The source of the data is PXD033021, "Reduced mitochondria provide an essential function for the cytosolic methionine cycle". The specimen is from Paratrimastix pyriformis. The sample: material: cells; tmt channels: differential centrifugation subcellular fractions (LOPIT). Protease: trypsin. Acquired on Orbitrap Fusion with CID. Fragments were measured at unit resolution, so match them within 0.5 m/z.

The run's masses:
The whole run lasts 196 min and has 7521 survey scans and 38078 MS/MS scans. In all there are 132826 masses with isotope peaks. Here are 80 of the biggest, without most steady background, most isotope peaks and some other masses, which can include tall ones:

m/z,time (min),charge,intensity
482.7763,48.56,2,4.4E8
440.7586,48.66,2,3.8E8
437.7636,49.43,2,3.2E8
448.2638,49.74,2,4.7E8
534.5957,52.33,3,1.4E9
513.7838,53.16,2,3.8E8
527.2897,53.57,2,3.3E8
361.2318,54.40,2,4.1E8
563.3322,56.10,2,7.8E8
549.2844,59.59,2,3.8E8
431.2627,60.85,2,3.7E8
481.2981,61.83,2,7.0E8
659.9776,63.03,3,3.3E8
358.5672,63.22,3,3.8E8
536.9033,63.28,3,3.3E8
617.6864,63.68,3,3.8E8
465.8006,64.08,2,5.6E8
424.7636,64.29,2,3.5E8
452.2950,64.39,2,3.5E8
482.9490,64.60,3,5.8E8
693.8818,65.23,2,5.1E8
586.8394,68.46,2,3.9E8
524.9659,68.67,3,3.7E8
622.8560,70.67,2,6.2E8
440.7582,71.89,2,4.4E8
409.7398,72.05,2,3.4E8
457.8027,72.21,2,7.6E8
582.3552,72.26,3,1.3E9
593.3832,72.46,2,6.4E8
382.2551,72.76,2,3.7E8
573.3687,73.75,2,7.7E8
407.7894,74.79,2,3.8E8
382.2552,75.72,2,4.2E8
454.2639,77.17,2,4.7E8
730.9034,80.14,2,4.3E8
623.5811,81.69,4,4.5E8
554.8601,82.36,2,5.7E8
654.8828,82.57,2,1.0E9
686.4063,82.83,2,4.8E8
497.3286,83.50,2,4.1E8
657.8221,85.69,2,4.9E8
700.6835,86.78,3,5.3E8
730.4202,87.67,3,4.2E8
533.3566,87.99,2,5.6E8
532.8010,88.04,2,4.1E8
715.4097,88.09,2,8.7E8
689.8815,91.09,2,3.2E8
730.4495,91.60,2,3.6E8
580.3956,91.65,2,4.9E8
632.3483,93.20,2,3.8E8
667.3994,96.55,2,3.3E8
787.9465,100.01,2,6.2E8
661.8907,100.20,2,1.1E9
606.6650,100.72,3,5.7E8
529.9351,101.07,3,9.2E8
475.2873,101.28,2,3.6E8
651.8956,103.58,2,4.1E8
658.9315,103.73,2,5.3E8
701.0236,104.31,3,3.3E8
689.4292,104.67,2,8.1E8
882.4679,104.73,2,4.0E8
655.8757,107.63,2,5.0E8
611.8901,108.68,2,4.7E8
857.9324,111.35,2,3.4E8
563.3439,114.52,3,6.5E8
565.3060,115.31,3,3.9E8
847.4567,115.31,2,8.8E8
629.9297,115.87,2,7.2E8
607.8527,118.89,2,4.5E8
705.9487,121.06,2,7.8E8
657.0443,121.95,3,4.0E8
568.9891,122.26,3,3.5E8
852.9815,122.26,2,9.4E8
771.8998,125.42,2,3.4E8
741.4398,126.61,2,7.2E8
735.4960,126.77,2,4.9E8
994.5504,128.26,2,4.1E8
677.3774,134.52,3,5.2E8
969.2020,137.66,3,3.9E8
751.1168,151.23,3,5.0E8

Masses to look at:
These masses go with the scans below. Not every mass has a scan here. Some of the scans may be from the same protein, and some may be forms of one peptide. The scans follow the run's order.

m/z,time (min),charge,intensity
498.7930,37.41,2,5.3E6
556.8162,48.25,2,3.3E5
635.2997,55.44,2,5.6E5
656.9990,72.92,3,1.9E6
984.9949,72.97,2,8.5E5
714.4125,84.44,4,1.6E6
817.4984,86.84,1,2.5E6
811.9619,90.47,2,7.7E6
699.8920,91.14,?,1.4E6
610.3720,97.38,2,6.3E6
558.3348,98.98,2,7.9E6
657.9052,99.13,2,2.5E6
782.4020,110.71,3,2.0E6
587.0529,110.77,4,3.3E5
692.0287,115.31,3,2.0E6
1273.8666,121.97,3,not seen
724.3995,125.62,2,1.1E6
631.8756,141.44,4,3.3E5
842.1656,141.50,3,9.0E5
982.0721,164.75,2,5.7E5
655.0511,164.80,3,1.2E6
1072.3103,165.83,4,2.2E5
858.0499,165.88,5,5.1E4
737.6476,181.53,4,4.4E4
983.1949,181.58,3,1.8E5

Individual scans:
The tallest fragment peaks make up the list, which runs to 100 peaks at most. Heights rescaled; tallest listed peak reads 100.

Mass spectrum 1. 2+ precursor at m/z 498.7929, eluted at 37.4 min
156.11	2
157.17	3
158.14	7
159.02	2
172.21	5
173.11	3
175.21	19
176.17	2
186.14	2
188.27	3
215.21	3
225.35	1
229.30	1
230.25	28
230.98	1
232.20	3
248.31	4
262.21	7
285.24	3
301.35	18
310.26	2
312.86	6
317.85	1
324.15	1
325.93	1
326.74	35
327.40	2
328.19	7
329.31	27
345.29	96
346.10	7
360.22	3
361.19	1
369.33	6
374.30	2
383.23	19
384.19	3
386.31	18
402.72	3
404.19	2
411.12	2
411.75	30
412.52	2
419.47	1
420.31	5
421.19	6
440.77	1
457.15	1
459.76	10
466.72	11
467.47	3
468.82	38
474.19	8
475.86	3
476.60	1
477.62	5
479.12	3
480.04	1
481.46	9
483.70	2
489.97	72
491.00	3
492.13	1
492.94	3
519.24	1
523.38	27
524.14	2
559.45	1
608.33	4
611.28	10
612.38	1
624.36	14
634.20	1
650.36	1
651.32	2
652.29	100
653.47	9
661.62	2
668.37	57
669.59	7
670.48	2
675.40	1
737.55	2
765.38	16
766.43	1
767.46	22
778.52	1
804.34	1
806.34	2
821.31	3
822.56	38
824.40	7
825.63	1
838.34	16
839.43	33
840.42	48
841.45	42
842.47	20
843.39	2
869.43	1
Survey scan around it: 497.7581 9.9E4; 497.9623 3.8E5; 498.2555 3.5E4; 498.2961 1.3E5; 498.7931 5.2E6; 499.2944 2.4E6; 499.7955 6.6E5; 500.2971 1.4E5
Hits:
1) [TMT6plex]-VGHELGR (0.99)
Protein: F-actin-capping protein subunit alpha (PAPYR_4139, A0ABQ8UKL0)
Matched peaks:
ion	m/z
y_1-H2O	157.17
y_1-NH3	158.14
y_1	175.21
y_2-NH3	215.21
y_2	232.20
a_1	301.35
b_4 2+	326.74
y_3-NH3	328.19
b_1	329.31
y_3	345.29
b_5 2+	383.23
b_2	386.31
b_6 2+	411.75
y_4	474.19
precursor-H2O 2+	489.97
b_3	523.38
y_5	611.28
y_5 13C	612.38
a_4	624.36
b_4	652.29
b_4 13C	653.47
y_6	668.37
b_5	765.38
b_5 13C	766.43
b_6	822.56

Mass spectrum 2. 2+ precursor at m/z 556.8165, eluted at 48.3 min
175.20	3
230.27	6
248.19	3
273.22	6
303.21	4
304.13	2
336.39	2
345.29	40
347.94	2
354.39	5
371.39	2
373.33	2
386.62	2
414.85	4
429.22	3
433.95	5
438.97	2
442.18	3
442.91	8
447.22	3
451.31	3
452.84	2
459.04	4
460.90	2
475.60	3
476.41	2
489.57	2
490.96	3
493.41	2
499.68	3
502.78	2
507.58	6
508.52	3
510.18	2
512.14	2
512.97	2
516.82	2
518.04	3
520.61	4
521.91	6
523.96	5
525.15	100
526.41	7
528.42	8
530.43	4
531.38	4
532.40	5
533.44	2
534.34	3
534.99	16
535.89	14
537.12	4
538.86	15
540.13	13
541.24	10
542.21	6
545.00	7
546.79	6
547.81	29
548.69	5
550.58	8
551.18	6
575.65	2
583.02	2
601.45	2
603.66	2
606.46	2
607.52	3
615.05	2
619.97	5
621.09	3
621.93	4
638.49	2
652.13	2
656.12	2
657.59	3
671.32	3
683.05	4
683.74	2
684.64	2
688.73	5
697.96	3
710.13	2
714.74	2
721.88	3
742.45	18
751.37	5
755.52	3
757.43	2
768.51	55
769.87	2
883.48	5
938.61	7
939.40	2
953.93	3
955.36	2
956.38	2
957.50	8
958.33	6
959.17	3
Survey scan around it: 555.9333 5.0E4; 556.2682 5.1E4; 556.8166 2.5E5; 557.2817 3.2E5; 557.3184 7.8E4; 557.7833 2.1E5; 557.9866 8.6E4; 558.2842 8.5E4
Hits:
1) [TMT6plex]-DPATGAPVR (0.65)
Protein: F-box domain-containing protein (PAPYR_7009, A0ABQ8UIJ1), if the peptide is right
Matched peaks:
ion	m/z
y_1	175.20
b_1	345.29
y_3	371.39
precursor-H2O 2+	547.81
b_6	742.45
y_8	768.51
b_8	938.61

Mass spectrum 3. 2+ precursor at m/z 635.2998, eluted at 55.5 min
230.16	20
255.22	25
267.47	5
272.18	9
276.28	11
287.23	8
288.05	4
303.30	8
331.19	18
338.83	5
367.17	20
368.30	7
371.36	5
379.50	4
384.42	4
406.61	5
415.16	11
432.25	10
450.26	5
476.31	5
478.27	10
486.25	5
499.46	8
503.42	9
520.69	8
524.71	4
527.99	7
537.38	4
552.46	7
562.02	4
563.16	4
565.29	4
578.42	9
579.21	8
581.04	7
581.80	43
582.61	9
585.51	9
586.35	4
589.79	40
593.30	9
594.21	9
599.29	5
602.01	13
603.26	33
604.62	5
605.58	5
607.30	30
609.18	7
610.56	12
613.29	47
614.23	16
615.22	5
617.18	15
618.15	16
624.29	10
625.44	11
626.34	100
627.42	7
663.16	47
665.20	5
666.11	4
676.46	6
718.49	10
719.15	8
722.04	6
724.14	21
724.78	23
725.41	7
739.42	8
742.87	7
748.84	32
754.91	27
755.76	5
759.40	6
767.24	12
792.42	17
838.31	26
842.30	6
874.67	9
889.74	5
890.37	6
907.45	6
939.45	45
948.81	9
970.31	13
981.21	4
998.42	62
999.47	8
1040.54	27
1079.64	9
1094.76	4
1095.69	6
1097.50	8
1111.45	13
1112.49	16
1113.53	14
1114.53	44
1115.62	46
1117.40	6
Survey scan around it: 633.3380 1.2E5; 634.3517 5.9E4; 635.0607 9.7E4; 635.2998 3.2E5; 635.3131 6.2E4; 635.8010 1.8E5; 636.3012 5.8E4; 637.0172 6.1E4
Hits:
1) [TMT6plex]-TFEC[Carbamidomethyl]AC[Carbamidomethyl]PR (0.99)
Protein: F-box domain-containing protein (PAPYR_7009, A0ABQ8UIJ1)
Matched peaks:
ion	m/z
y_2-NH3	255.22
y_2	272.18
a_1	303.30
b_1	331.19
y_3-NH3	415.16
y_3	432.25
a_2	450.26
b_2	478.27
y_4-NH3	486.25
y_4	503.42
b_3	607.30
precursor-H2O 2+	626.34
y_5	663.16
b_4	767.24
y_6	792.42
b_5	838.31
y_7	939.45
b_6	998.42
b_6 13C	999.47

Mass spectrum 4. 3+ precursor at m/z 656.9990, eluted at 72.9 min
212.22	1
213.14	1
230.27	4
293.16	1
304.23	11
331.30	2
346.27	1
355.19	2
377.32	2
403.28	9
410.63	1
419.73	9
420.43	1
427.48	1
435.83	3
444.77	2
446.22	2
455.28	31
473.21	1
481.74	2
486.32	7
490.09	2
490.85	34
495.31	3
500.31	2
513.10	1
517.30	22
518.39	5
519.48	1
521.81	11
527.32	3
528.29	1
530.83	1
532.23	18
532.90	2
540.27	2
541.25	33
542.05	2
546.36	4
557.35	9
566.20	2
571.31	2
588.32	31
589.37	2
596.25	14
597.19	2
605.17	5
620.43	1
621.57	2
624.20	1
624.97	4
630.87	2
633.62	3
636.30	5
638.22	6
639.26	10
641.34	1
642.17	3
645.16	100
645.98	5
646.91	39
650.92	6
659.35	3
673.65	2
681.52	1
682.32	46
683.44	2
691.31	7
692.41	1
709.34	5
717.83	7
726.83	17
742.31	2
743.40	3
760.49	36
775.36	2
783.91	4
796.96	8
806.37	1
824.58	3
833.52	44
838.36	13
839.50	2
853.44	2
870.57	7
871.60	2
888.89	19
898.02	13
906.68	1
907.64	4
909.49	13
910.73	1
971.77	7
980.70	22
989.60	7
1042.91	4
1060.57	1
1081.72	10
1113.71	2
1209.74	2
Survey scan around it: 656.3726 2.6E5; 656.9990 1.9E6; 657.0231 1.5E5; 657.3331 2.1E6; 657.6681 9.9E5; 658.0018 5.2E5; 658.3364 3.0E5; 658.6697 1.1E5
Hits:
1) [TMT6plex]-GSATYEAATQTAANVER (0.99)
Protein: Tubulin-specific chaperone A (PAPYR_863, A0ABQ8UT26)
Matched peaks:
ion	m/z
y_2	304.23
y_3	403.28
b_6 2+	419.73
y_8-H2O 2+	435.83
b_7 2+	455.28
y_9-H2O 2+	486.32
b_8 2+	490.85
y_9 2+	495.31
y_4	517.30
y_10-H2O 2+	521.81
b_9-H2O 2+	532.23
b_9 2+	541.25
b_4	546.36
y_11-H2O 2+	557.35
y_5	588.32
y_5 13C	589.37
b_10-H2O 2+	596.25
b_11-H2O 2+	646.91
y_6	659.35
b_12-H2O 2+	682.32
b_5	709.34
b_13 2+	726.83
y_7-NH3	743.40
y_7	760.49
b_14 2+	783.91
b_15-H2O 2+	824.58
b_15 2+	833.52
b_6	838.36
b_6 13C	839.50
b_16 2+	898.02
b_7	909.49
y_9	989.60
b_9	1081.72
b_10	1209.74

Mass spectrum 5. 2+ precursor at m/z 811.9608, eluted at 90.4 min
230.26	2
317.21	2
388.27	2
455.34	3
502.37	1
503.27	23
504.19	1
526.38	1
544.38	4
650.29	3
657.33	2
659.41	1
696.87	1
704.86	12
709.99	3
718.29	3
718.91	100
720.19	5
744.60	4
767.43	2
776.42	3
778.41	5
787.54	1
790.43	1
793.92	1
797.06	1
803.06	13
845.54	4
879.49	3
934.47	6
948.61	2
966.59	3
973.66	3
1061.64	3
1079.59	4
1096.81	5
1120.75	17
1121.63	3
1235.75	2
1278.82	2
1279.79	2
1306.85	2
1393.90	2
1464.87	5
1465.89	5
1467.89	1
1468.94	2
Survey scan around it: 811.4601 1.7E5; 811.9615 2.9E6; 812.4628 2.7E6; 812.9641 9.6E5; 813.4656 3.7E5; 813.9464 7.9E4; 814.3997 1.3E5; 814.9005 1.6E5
Hits: unassigned

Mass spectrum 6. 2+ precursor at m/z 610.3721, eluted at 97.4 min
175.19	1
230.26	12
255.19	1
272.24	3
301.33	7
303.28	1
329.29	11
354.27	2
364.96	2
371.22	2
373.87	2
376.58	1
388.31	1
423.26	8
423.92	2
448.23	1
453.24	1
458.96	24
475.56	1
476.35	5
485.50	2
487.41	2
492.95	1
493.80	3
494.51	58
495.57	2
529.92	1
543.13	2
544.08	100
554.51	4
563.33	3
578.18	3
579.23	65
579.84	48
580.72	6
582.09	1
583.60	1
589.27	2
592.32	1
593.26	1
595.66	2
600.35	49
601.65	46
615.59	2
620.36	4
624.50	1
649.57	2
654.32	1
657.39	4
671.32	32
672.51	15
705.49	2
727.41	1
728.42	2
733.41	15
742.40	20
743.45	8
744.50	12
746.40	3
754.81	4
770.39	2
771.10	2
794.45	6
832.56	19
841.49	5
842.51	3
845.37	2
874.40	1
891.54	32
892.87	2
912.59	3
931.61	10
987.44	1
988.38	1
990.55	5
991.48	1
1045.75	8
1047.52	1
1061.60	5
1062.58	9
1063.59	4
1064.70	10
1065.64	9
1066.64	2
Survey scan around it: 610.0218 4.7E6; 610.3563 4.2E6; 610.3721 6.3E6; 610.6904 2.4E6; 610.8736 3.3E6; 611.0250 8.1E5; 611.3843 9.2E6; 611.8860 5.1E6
Hits:
1) [TMT6plex]-VFSGIVVNR (0.99)
Protein: Uncharacterized protein (PAPYR_4690, A0ABQ8UJJ0)
Matched peaks:
ion	m/z
y_2-NH3	272.24
a_1	301.33
b_1	329.29
b_2	476.35
y_4	487.41
b_3	563.33
y_5	600.35
precursor-H2O 2+	601.65
b_4	620.36
y_6	657.39
a_5	705.49
b_5	733.41
y_7	744.50
b_6	832.56
y_8	891.54
b_7	931.61
b_8	1045.75

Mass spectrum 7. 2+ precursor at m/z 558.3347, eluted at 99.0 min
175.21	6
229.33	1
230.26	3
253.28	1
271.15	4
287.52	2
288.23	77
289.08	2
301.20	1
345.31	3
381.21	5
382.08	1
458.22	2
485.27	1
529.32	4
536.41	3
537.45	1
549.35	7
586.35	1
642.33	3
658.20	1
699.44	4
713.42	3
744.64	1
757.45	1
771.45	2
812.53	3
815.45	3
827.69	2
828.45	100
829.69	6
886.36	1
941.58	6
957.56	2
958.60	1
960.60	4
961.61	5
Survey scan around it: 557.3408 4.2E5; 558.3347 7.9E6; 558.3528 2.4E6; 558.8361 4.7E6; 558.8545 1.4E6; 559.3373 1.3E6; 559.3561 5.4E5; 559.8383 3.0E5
Hits:
1) [TMT6plex]-DLALADLR (0.90)
Protein: Uncharacterized protein (PAPYR_4690, A0ABQ8UJJ0)
Matched peaks:
ion	m/z
y_1	175.21
y_2-NH3	271.15
y_2	288.23
b_1	345.31
b_3	529.32
precursor-H2O 2+	549.35
b_4	642.33
b_5	713.42
y_7	771.45
b_6	828.45
b_7	941.58

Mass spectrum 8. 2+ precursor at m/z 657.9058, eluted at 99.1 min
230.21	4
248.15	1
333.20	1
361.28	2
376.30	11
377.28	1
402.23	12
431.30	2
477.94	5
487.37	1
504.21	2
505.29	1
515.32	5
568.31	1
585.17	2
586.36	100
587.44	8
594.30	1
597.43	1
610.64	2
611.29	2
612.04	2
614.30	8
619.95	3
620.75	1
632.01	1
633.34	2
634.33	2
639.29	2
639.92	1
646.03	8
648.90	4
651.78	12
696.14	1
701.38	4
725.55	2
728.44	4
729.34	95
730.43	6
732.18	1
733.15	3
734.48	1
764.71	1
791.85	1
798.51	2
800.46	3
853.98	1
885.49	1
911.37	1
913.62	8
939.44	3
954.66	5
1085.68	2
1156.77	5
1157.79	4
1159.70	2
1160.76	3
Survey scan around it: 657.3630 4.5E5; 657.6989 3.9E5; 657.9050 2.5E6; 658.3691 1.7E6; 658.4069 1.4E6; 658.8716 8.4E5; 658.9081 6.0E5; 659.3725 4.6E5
Hits:
1) [TMT6plex]-GDIVDPLK[TMT6plex] (0.99)
Protein: Ancient ubiquitous protein 1 (PAPYR_10514, A0ABQ8U8M9)
Matched peaks:
ion	m/z
y_1	376.30
y_1 13C	377.28
b_2	402.23
b_3	515.32
y_3	586.36
y_3 13C	587.44
b_4	614.30
precursor-H2O 2+	648.90
b_5	729.34
b_5 13C	730.43
y_5	800.46
y_6	913.62
b_7	939.44

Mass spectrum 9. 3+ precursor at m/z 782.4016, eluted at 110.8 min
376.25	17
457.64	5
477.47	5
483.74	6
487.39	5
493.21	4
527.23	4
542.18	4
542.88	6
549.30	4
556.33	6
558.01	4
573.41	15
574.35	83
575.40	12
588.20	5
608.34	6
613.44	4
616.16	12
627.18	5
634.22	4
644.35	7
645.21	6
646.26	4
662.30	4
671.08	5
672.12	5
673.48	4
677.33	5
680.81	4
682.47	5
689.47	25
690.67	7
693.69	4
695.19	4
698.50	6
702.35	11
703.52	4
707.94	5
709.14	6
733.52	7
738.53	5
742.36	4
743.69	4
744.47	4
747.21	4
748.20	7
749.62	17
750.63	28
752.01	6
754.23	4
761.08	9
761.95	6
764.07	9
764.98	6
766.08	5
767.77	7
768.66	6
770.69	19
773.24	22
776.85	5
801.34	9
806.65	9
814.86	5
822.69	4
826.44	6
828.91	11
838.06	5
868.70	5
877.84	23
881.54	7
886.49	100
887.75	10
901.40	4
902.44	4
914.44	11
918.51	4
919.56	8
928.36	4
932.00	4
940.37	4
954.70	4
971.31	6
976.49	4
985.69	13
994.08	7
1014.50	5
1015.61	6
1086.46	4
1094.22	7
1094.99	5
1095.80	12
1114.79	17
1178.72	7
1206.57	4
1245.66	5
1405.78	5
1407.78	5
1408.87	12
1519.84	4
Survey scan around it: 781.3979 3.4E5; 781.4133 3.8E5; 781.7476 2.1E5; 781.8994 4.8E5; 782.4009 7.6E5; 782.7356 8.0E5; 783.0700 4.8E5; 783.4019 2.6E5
Hits:
1) [TMT6plex]-ETLEVLAEMC[Carbamidomethyl]NHDPTK[TMT6plex] (0.99)
Protein: Choline-binding surface protein A (PAPYR_6224, A0ABQ8UFR4)
Matched peaks:
ion	m/z
y_1	376.25
b_3	573.41
y_3	574.35
y_3 13C	575.40
y_8 2+	616.16
y_9 2+	680.81
y_4	689.47
b_4	702.35
y_11-H2O 2+	764.07
y_11 2+	773.24
b_5	801.34
y_5	826.44
b_12 2+	828.91
b_13 2+	886.49
b_6	914.44
y_6	940.37
b_15 2+ or b_7	985.69
y_15 2+	994.08
b_8	1114.79
b_9	1245.66
b_10	1405.78
b_11	1519.84

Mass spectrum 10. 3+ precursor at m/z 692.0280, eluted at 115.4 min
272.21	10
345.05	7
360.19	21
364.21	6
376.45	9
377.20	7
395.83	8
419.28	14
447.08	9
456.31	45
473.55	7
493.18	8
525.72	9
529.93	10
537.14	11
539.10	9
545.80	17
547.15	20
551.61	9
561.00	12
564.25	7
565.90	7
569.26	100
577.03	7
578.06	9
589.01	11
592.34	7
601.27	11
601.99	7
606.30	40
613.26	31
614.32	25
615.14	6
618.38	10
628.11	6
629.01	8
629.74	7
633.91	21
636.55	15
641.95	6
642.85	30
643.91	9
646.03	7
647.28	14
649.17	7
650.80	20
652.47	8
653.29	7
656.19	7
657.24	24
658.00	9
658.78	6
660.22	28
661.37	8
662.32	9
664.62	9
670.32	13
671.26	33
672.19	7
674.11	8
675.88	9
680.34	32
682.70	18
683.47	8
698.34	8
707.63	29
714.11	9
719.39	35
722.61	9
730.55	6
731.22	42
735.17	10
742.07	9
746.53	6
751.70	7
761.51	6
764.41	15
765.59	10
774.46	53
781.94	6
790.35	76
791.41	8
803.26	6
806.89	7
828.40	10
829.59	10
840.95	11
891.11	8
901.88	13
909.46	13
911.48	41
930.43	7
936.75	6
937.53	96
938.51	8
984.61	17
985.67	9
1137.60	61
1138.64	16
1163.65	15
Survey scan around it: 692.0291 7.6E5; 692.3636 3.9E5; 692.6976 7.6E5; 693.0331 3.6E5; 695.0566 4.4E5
Hits:
1) [TMT6plex]-DNFIAFPEHNIQFPR (0.99)
Protein: Exo-beta-D-glucosaminidase (PAPYR_3238, A0ABQ8UQ41)
Matched peaks:
ion	m/z
y_2	272.21
b_1	345.05
y_3	419.28
y_7 2+	456.31
y_4	547.15
y_9 2+	569.26
b_3	606.30
y_10 2+	642.85
b_9 2+	650.80
b_4	719.39
y_12 2+	735.17
b_11 2+	764.41
y_6	774.46
b_5	790.35
b_5 13C	791.41
b_12 2+	828.40
b_13 2+	901.88
a_6	909.46
y_7	911.48
b_6	937.53
b_6 13C	938.51
y_9	1137.60
y_9 13C	1138.64
b_8	1163.65

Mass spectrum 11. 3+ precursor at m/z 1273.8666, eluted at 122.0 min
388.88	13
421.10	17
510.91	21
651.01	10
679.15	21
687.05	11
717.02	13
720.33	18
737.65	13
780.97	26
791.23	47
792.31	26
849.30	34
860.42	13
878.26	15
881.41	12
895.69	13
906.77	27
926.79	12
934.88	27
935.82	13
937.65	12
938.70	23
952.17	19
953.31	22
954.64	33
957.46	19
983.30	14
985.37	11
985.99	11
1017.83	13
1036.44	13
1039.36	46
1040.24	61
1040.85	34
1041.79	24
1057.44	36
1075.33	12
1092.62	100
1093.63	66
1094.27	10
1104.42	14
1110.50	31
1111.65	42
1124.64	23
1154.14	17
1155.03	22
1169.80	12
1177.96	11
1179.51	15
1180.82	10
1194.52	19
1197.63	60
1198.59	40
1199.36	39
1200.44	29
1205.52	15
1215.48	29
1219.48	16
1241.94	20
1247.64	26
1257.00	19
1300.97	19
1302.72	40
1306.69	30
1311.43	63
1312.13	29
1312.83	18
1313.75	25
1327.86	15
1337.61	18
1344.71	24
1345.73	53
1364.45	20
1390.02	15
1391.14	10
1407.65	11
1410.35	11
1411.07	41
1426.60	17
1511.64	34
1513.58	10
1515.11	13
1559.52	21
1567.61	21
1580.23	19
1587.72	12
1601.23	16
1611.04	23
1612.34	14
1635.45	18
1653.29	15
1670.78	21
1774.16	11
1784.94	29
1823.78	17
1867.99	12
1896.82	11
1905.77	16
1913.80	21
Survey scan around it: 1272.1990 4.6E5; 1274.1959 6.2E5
Hits:
1) [TMT6plex]-SATC[Carbamidomethyl]AADWTTDTC[Carbamidomethyl]LEDAC[Carbamidomethyl]SQFSASC[Carbamidomethyl]DQC[Carbamidomethyl]TLR via the M+2 peak (0.99)
Protein: C1 family cathepsin B20 (PAPYR_8095, A0ABQ8UIH0)
Matched peaks:
ion	m/z
b_5	720.33
b_6	791.23
y_14 2+	860.42
y_16 2+	953.31
y_17 2+	1017.83
y_8	1039.36
b_17-H2O 2+	1040.85
b_8	1092.62
b_8 13C	1093.63
y_9	1110.50
y_10-H2O	1179.51
y_10	1197.63
y_10 13C	1198.59
b_21 2+	1311.43
y_11	1344.71
b_22-H2O 2+	1345.73
b_23 2+	1390.02
b_25 2+	1513.58
y_13	1559.52
b_27 2+	1635.45
b_13	1670.78
y_16	1905.77

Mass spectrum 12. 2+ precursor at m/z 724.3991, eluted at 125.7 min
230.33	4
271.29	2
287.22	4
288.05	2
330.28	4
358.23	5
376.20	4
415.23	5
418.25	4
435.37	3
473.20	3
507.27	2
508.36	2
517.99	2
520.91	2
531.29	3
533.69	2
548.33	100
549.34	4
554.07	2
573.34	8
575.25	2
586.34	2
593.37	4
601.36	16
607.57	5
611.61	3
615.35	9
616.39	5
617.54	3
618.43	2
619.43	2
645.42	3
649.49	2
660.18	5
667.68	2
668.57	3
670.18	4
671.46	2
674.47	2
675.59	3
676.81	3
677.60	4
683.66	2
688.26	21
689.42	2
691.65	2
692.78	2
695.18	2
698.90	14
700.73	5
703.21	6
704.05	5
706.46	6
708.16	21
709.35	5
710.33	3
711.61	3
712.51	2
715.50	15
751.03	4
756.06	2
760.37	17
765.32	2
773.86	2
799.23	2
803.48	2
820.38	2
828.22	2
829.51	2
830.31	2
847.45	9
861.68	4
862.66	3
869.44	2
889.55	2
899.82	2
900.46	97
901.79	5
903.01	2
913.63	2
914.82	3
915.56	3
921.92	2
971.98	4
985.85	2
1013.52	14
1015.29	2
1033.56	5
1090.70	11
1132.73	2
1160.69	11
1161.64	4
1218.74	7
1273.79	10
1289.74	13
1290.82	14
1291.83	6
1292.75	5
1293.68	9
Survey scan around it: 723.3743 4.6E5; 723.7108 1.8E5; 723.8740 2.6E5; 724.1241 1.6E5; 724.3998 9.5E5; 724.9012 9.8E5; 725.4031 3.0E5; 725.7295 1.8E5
Hits:
1) [TMT6plex]-GAGWSPDLFLR (0.99)
Protein: Exo-beta-D-glucosaminidase (PAPYR_3238, A0ABQ8UQ41)
Matched peaks:
ion	m/z
b_1	287.22
a_2	330.28
b_2	358.23
b_3	415.23
y_3-NH3	418.25
y_3	435.37
y_4-NH3	531.29
y_4	548.33
y_4 13C	549.34
a_4	573.34
b_4	601.36
y_5-H2O	645.42
b_5	688.26
b_5 13C	689.42
precursor-H2O 2+	715.50
y_6	760.37
y_7	847.45
b_7	900.46
b_8	1013.52
y_8	1033.56
y_9	1090.70
b_9	1160.69
b_10	1273.79

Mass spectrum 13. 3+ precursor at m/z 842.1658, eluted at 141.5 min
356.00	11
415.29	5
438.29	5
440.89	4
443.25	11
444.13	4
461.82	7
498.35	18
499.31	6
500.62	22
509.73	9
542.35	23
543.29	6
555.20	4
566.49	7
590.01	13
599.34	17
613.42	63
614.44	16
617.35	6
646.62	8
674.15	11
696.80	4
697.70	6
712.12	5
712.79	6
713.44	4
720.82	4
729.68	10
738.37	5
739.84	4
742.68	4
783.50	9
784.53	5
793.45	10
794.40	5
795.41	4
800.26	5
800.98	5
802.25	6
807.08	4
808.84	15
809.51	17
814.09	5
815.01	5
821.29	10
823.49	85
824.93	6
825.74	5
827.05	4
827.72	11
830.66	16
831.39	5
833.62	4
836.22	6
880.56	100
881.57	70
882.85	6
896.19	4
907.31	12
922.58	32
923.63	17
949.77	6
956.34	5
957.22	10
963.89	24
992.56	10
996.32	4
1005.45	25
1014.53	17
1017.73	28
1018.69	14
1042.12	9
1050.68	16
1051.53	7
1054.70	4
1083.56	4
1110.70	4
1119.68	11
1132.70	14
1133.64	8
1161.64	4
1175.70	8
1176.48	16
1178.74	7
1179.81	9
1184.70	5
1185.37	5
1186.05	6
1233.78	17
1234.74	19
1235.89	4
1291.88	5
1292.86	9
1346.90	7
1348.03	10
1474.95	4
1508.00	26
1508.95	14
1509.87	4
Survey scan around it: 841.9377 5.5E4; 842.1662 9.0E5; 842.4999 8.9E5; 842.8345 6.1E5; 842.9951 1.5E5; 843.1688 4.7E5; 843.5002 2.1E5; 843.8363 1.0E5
Hits:
1) [TMT6plex]-GGVVAPLVQQLTDHPALTPILR (0.99)
Protein: Choline-binding surface protein A (PAPYR_6224, A0ABQ8UFR4)
Matched peaks:
ion	m/z
a_3	415.29
y_8 2+	440.89
b_3	443.25
b_3 13C	444.13
y_4	498.35
y_4 13C	499.31
b_4	542.35
b_4 13C	543.29
b_10 2+	590.01
y_5	599.34
b_5	613.42
b_5 13C	614.44
y_11 2+	617.35
y_12 2+	674.15
y_7	783.50
y_7 13C	784.53
b_7	823.49
y_8	880.56
y_8 13C	881.57
b_16 2+	907.31
b_8	922.58
b_8 13C	923.63
b_17 2+	963.89
y_18 2+	992.56
b_18 2+	1014.53
y_9	1017.73
y_9 13C	1018.69
b_9	1050.68
b_9 13C	1051.53
y_10	1132.70
y_10 13C	1133.64
b_21 2+	1175.70
b_10	1178.74
y_11	1233.78
b_11	1291.88
y_12	1346.90
y_13	1474.95
b_13	1508.00
b_13 13C	1508.95

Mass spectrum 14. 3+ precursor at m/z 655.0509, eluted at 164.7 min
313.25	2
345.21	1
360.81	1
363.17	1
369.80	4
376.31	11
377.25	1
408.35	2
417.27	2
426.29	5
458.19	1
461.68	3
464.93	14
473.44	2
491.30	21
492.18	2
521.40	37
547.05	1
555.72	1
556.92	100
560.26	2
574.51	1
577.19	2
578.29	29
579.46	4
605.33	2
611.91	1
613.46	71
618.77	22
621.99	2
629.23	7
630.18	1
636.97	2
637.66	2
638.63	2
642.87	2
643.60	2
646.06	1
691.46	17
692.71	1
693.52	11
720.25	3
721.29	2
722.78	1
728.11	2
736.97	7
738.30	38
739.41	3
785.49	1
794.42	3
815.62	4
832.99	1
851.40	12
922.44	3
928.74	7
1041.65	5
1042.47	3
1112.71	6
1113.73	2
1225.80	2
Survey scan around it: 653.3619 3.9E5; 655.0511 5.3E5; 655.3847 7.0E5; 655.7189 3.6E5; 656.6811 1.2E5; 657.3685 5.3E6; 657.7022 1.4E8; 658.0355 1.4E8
Hits:
1) [TMT6plex]-EVFPLLLALC[Carbamidomethyl]SDK[TMT6plex] (0.99)
Protein: Uncharacterized protein (PAPYR_4690, A0ABQ8UJJ0)
Matched peaks:
ion	m/z
y_4 2+	369.80
y_1	376.31
y_1 13C	377.25
y_5 2+	426.29
y_6 2+	461.68
b_6 2+	464.93
y_2	491.30
y_2 13C	492.18
b_7 2+	521.40
b_8 2+	556.92
y_3-H2O	560.26
y_3	578.29
y_3 13C	579.46
b_3	605.33
b_9 2+	613.46
b_10 2+	693.52
b_11 2+	736.97
y_4	738.30
y_4 13C	739.41
b_5	815.62
y_5	851.40
y_6	922.44
b_7	1041.65
b_7 13C	1042.47
b_8	1112.71
b_8 13C	1113.73
b_9	1225.80

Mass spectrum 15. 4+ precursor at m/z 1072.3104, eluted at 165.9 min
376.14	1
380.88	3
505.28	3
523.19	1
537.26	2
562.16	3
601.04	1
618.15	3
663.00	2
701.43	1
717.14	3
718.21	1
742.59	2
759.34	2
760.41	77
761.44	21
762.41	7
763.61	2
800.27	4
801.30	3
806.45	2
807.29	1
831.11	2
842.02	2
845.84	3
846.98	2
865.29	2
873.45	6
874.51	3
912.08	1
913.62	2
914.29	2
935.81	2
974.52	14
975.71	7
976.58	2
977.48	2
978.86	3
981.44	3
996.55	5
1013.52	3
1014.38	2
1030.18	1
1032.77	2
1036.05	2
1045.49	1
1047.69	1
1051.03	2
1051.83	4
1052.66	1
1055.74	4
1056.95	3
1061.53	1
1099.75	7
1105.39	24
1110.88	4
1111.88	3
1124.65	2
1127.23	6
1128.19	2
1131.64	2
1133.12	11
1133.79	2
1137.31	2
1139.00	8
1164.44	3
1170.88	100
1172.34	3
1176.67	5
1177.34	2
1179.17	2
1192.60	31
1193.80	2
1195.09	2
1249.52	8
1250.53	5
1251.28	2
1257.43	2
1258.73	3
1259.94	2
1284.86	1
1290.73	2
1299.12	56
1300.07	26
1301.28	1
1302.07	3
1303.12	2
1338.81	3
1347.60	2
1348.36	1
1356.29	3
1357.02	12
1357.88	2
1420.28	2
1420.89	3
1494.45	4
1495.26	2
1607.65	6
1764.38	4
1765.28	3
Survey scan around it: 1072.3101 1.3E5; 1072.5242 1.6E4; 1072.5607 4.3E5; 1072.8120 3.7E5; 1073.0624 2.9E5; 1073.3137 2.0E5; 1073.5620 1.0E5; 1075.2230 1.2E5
Hits:
1) [TMT6plex]-TLVGDDTVLDPVVEEISHAYNVDQM[Oxidation]NIVTLPTGEK[TMT6plex] (0.99)
Protein: F-actin-capping protein subunit alpha (PAPYR_4139, A0ABQ8UKL0)
Matched peaks:
ion	m/z
y_5 2+	380.88
y_2	505.28
y_3	562.16
y_5	760.41
y_5 13C	761.44
y_6	873.45
y_6 13C	874.51
y_7	974.52
y_7 13C	975.71
b_20 2+	1192.60
b_21 2+	1249.52
b_10	1258.73
b_22 2+	1299.12
b_23 2+	1356.29
b_24 2+	1420.28

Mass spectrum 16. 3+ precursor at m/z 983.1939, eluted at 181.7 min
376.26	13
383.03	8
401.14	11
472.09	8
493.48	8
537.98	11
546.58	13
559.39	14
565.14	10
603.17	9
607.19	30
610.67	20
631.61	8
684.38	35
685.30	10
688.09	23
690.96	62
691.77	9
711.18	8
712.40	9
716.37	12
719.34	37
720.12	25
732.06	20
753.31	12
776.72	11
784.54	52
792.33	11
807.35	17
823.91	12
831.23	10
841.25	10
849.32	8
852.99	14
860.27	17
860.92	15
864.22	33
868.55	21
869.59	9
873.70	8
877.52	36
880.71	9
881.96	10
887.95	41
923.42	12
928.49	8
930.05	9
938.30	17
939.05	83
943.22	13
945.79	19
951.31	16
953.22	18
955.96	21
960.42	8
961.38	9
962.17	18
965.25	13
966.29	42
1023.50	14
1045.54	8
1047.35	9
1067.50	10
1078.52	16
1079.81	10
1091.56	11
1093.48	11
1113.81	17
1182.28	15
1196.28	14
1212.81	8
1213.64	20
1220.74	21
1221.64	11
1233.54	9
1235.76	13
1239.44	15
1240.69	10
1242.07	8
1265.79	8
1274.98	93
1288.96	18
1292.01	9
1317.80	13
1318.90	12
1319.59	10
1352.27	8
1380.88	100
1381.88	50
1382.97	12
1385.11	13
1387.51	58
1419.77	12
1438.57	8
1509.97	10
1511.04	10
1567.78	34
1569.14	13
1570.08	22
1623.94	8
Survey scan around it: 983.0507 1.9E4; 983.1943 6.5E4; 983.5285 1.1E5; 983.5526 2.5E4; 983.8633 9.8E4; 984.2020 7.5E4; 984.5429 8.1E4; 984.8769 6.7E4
Hits:
1) [TMT6plex]-SSSEVSATLEM[Oxidation]AEPAPFAQALIALIR (0.90)
Protein: F-actin-capping protein subunit alpha (PAPYR_4139, A0ABQ8UKL0)
Matched peaks:
ion	m/z
a_2	376.26
y_13 2+	690.96
b_5	719.34
b_13 2+	784.54
y_16 2+	864.22
b_15 2+	868.55
b_7	877.52
b_9	1091.56
b_21 2+	1182.28
y_11	1212.81
b_10	1220.74
b_10 13C	1221.64
y_13	1380.88
y_13 13C	1381.88
b_25 2+	1387.51
b_12	1438.57
y_14	1509.97
y_14 13C	1511.04
b_13	1567.78

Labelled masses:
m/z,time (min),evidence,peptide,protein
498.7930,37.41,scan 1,[TMT6plex]-VGHELGR,F-actin-capping protein subunit alpha (A0ABQ8UKL0)
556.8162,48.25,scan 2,[TMT6plex]-DPATGAPVR (uncertain),"F-box domain-containing protein (A0ABQ8UIJ1), if the peptide is right"
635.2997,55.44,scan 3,[TMT6plex]-TFEC[Carbamidomethyl]AC[Carbamidomethyl]PR,F-box domain-containing protein (A0ABQ8UIJ1)
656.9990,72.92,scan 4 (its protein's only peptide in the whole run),[TMT6plex]-GSATYEAATQTAANVER,Tubulin-specific chaperone A (A0ABQ8UT26) (rests on one peptide)
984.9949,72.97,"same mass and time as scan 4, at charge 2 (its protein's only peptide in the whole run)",[TMT6plex]-GSATYEAATQTAANVER,Tubulin-specific chaperone A (A0ABQ8UT26) (rests on one peptide)
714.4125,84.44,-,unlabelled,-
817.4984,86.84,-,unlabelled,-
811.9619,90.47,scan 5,unlabelled,-
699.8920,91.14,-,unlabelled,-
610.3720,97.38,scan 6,[TMT6plex]-VFSGIVVNR,Uncharacterized protein (A0ABQ8UJJ0)
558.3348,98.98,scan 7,[TMT6plex]-DLALADLR,Uncharacterized protein (A0ABQ8UJJ0)
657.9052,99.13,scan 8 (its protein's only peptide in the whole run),[TMT6plex]-GDIVDPLK[TMT6plex],Ancient ubiquitous protein 1 (A0ABQ8U8M9) (rests on one peptide)
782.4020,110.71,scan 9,[TMT6plex]-ETLEVLAEMC[Carbamidomethyl]NHDPTK[TMT6plex],Choline-binding surface protein A (A0ABQ8UFR4)
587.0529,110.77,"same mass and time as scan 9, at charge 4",[TMT6plex]-ETLEVLAEMC[Carbamidomethyl]NHDPTK[TMT6plex],Choline-binding surface protein A (A0ABQ8UFR4)
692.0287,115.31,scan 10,[TMT6plex]-DNFIAFPEHNIQFPR,Exo-beta-D-glucosaminidase (A0ABQ8UQ41)
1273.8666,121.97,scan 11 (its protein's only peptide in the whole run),[TMT6plex]-SATC[Carbamidomethyl]AADWTTDTC[Carbamidomethyl]LEDAC[Carbamidomethyl]SQFSASC[Carbamidomethyl]DQC[Carbamidomethyl]TLR via the M+2 peak,C1 family cathepsin B20 (A0ABQ8UIH0) (rests on one peptide)
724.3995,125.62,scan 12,[TMT6plex]-GAGWSPDLFLR,Exo-beta-D-glucosaminidase (A0ABQ8UQ41)
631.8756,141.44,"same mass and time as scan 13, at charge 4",[TMT6plex]-GGVVAPLVQQLTDHPALTPILR,Choline-binding surface protein A (A0ABQ8UFR4)
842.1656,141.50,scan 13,[TMT6plex]-GGVVAPLVQQLTDHPALTPILR,Choline-binding surface protein A (A0ABQ8UFR4)
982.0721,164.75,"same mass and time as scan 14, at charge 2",[TMT6plex]-EVFPLLLALC[Carbamidomethyl]SDK[TMT6plex],Uncharacterized protein (A0ABQ8UJJ0)
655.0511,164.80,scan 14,[TMT6plex]-EVFPLLLALC[Carbamidomethyl]SDK[TMT6plex],Uncharacterized protein (A0ABQ8UJJ0)
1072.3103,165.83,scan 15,[TMT6plex]-TLVGDDTVLDPVVEEISHAYNVDQM[Oxidation]NIVTLPTGEK[TMT6plex],F-actin-capping protein subunit alpha (A0ABQ8UKL0)
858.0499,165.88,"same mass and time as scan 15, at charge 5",[TMT6plex]-TLVGDDTVLDPVVEEISHAYNVDQM[Oxidation]NIVTLPTGEK[TMT6plex],F-actin-capping protein subunit alpha (A0ABQ8UKL0)
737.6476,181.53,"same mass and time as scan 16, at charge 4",[TMT6plex]-SSSEVSATLEM[Oxidation]AEPAPFAQALIALIR,F-actin-capping protein subunit alpha (A0ABQ8UKL0)
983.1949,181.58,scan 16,[TMT6plex]-SSSEVSATLEM[Oxidation]AEPAPFAQALIALIR,F-actin-capping protein subunit alpha (A0ABQ8UKL0)

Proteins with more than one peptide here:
- Scans 1, 15 and 16: 3 peptides of F-actin-capping protein subunit alpha (PAPYR_4139, A0ABQ8UKL0). These scans cover residues 32-66, 204-229 and 276-282 of its 283 residues.
- Scans 6, 7 and 14: 3 peptides of Uncharacterized protein (PAPYR_4690, A0ABQ8UJJ0). These scans cover residues 520-528, 582-589 and 607-619 of its 694 residues.
- Scans 9 and 13: 2 peptides of Choline-binding surface protein A (PAPYR_6224, A0ABQ8UFR4). These scans cover residues 287-302 and 429-450 of its 1058 residues.
- Scans 10 and 12: 2 peptides of Exo-beta-D-glucosaminidase (PAPYR_3238, A0ABQ8UQ41). These scans cover residues 22-36 and 768-778 of its 1293 residues.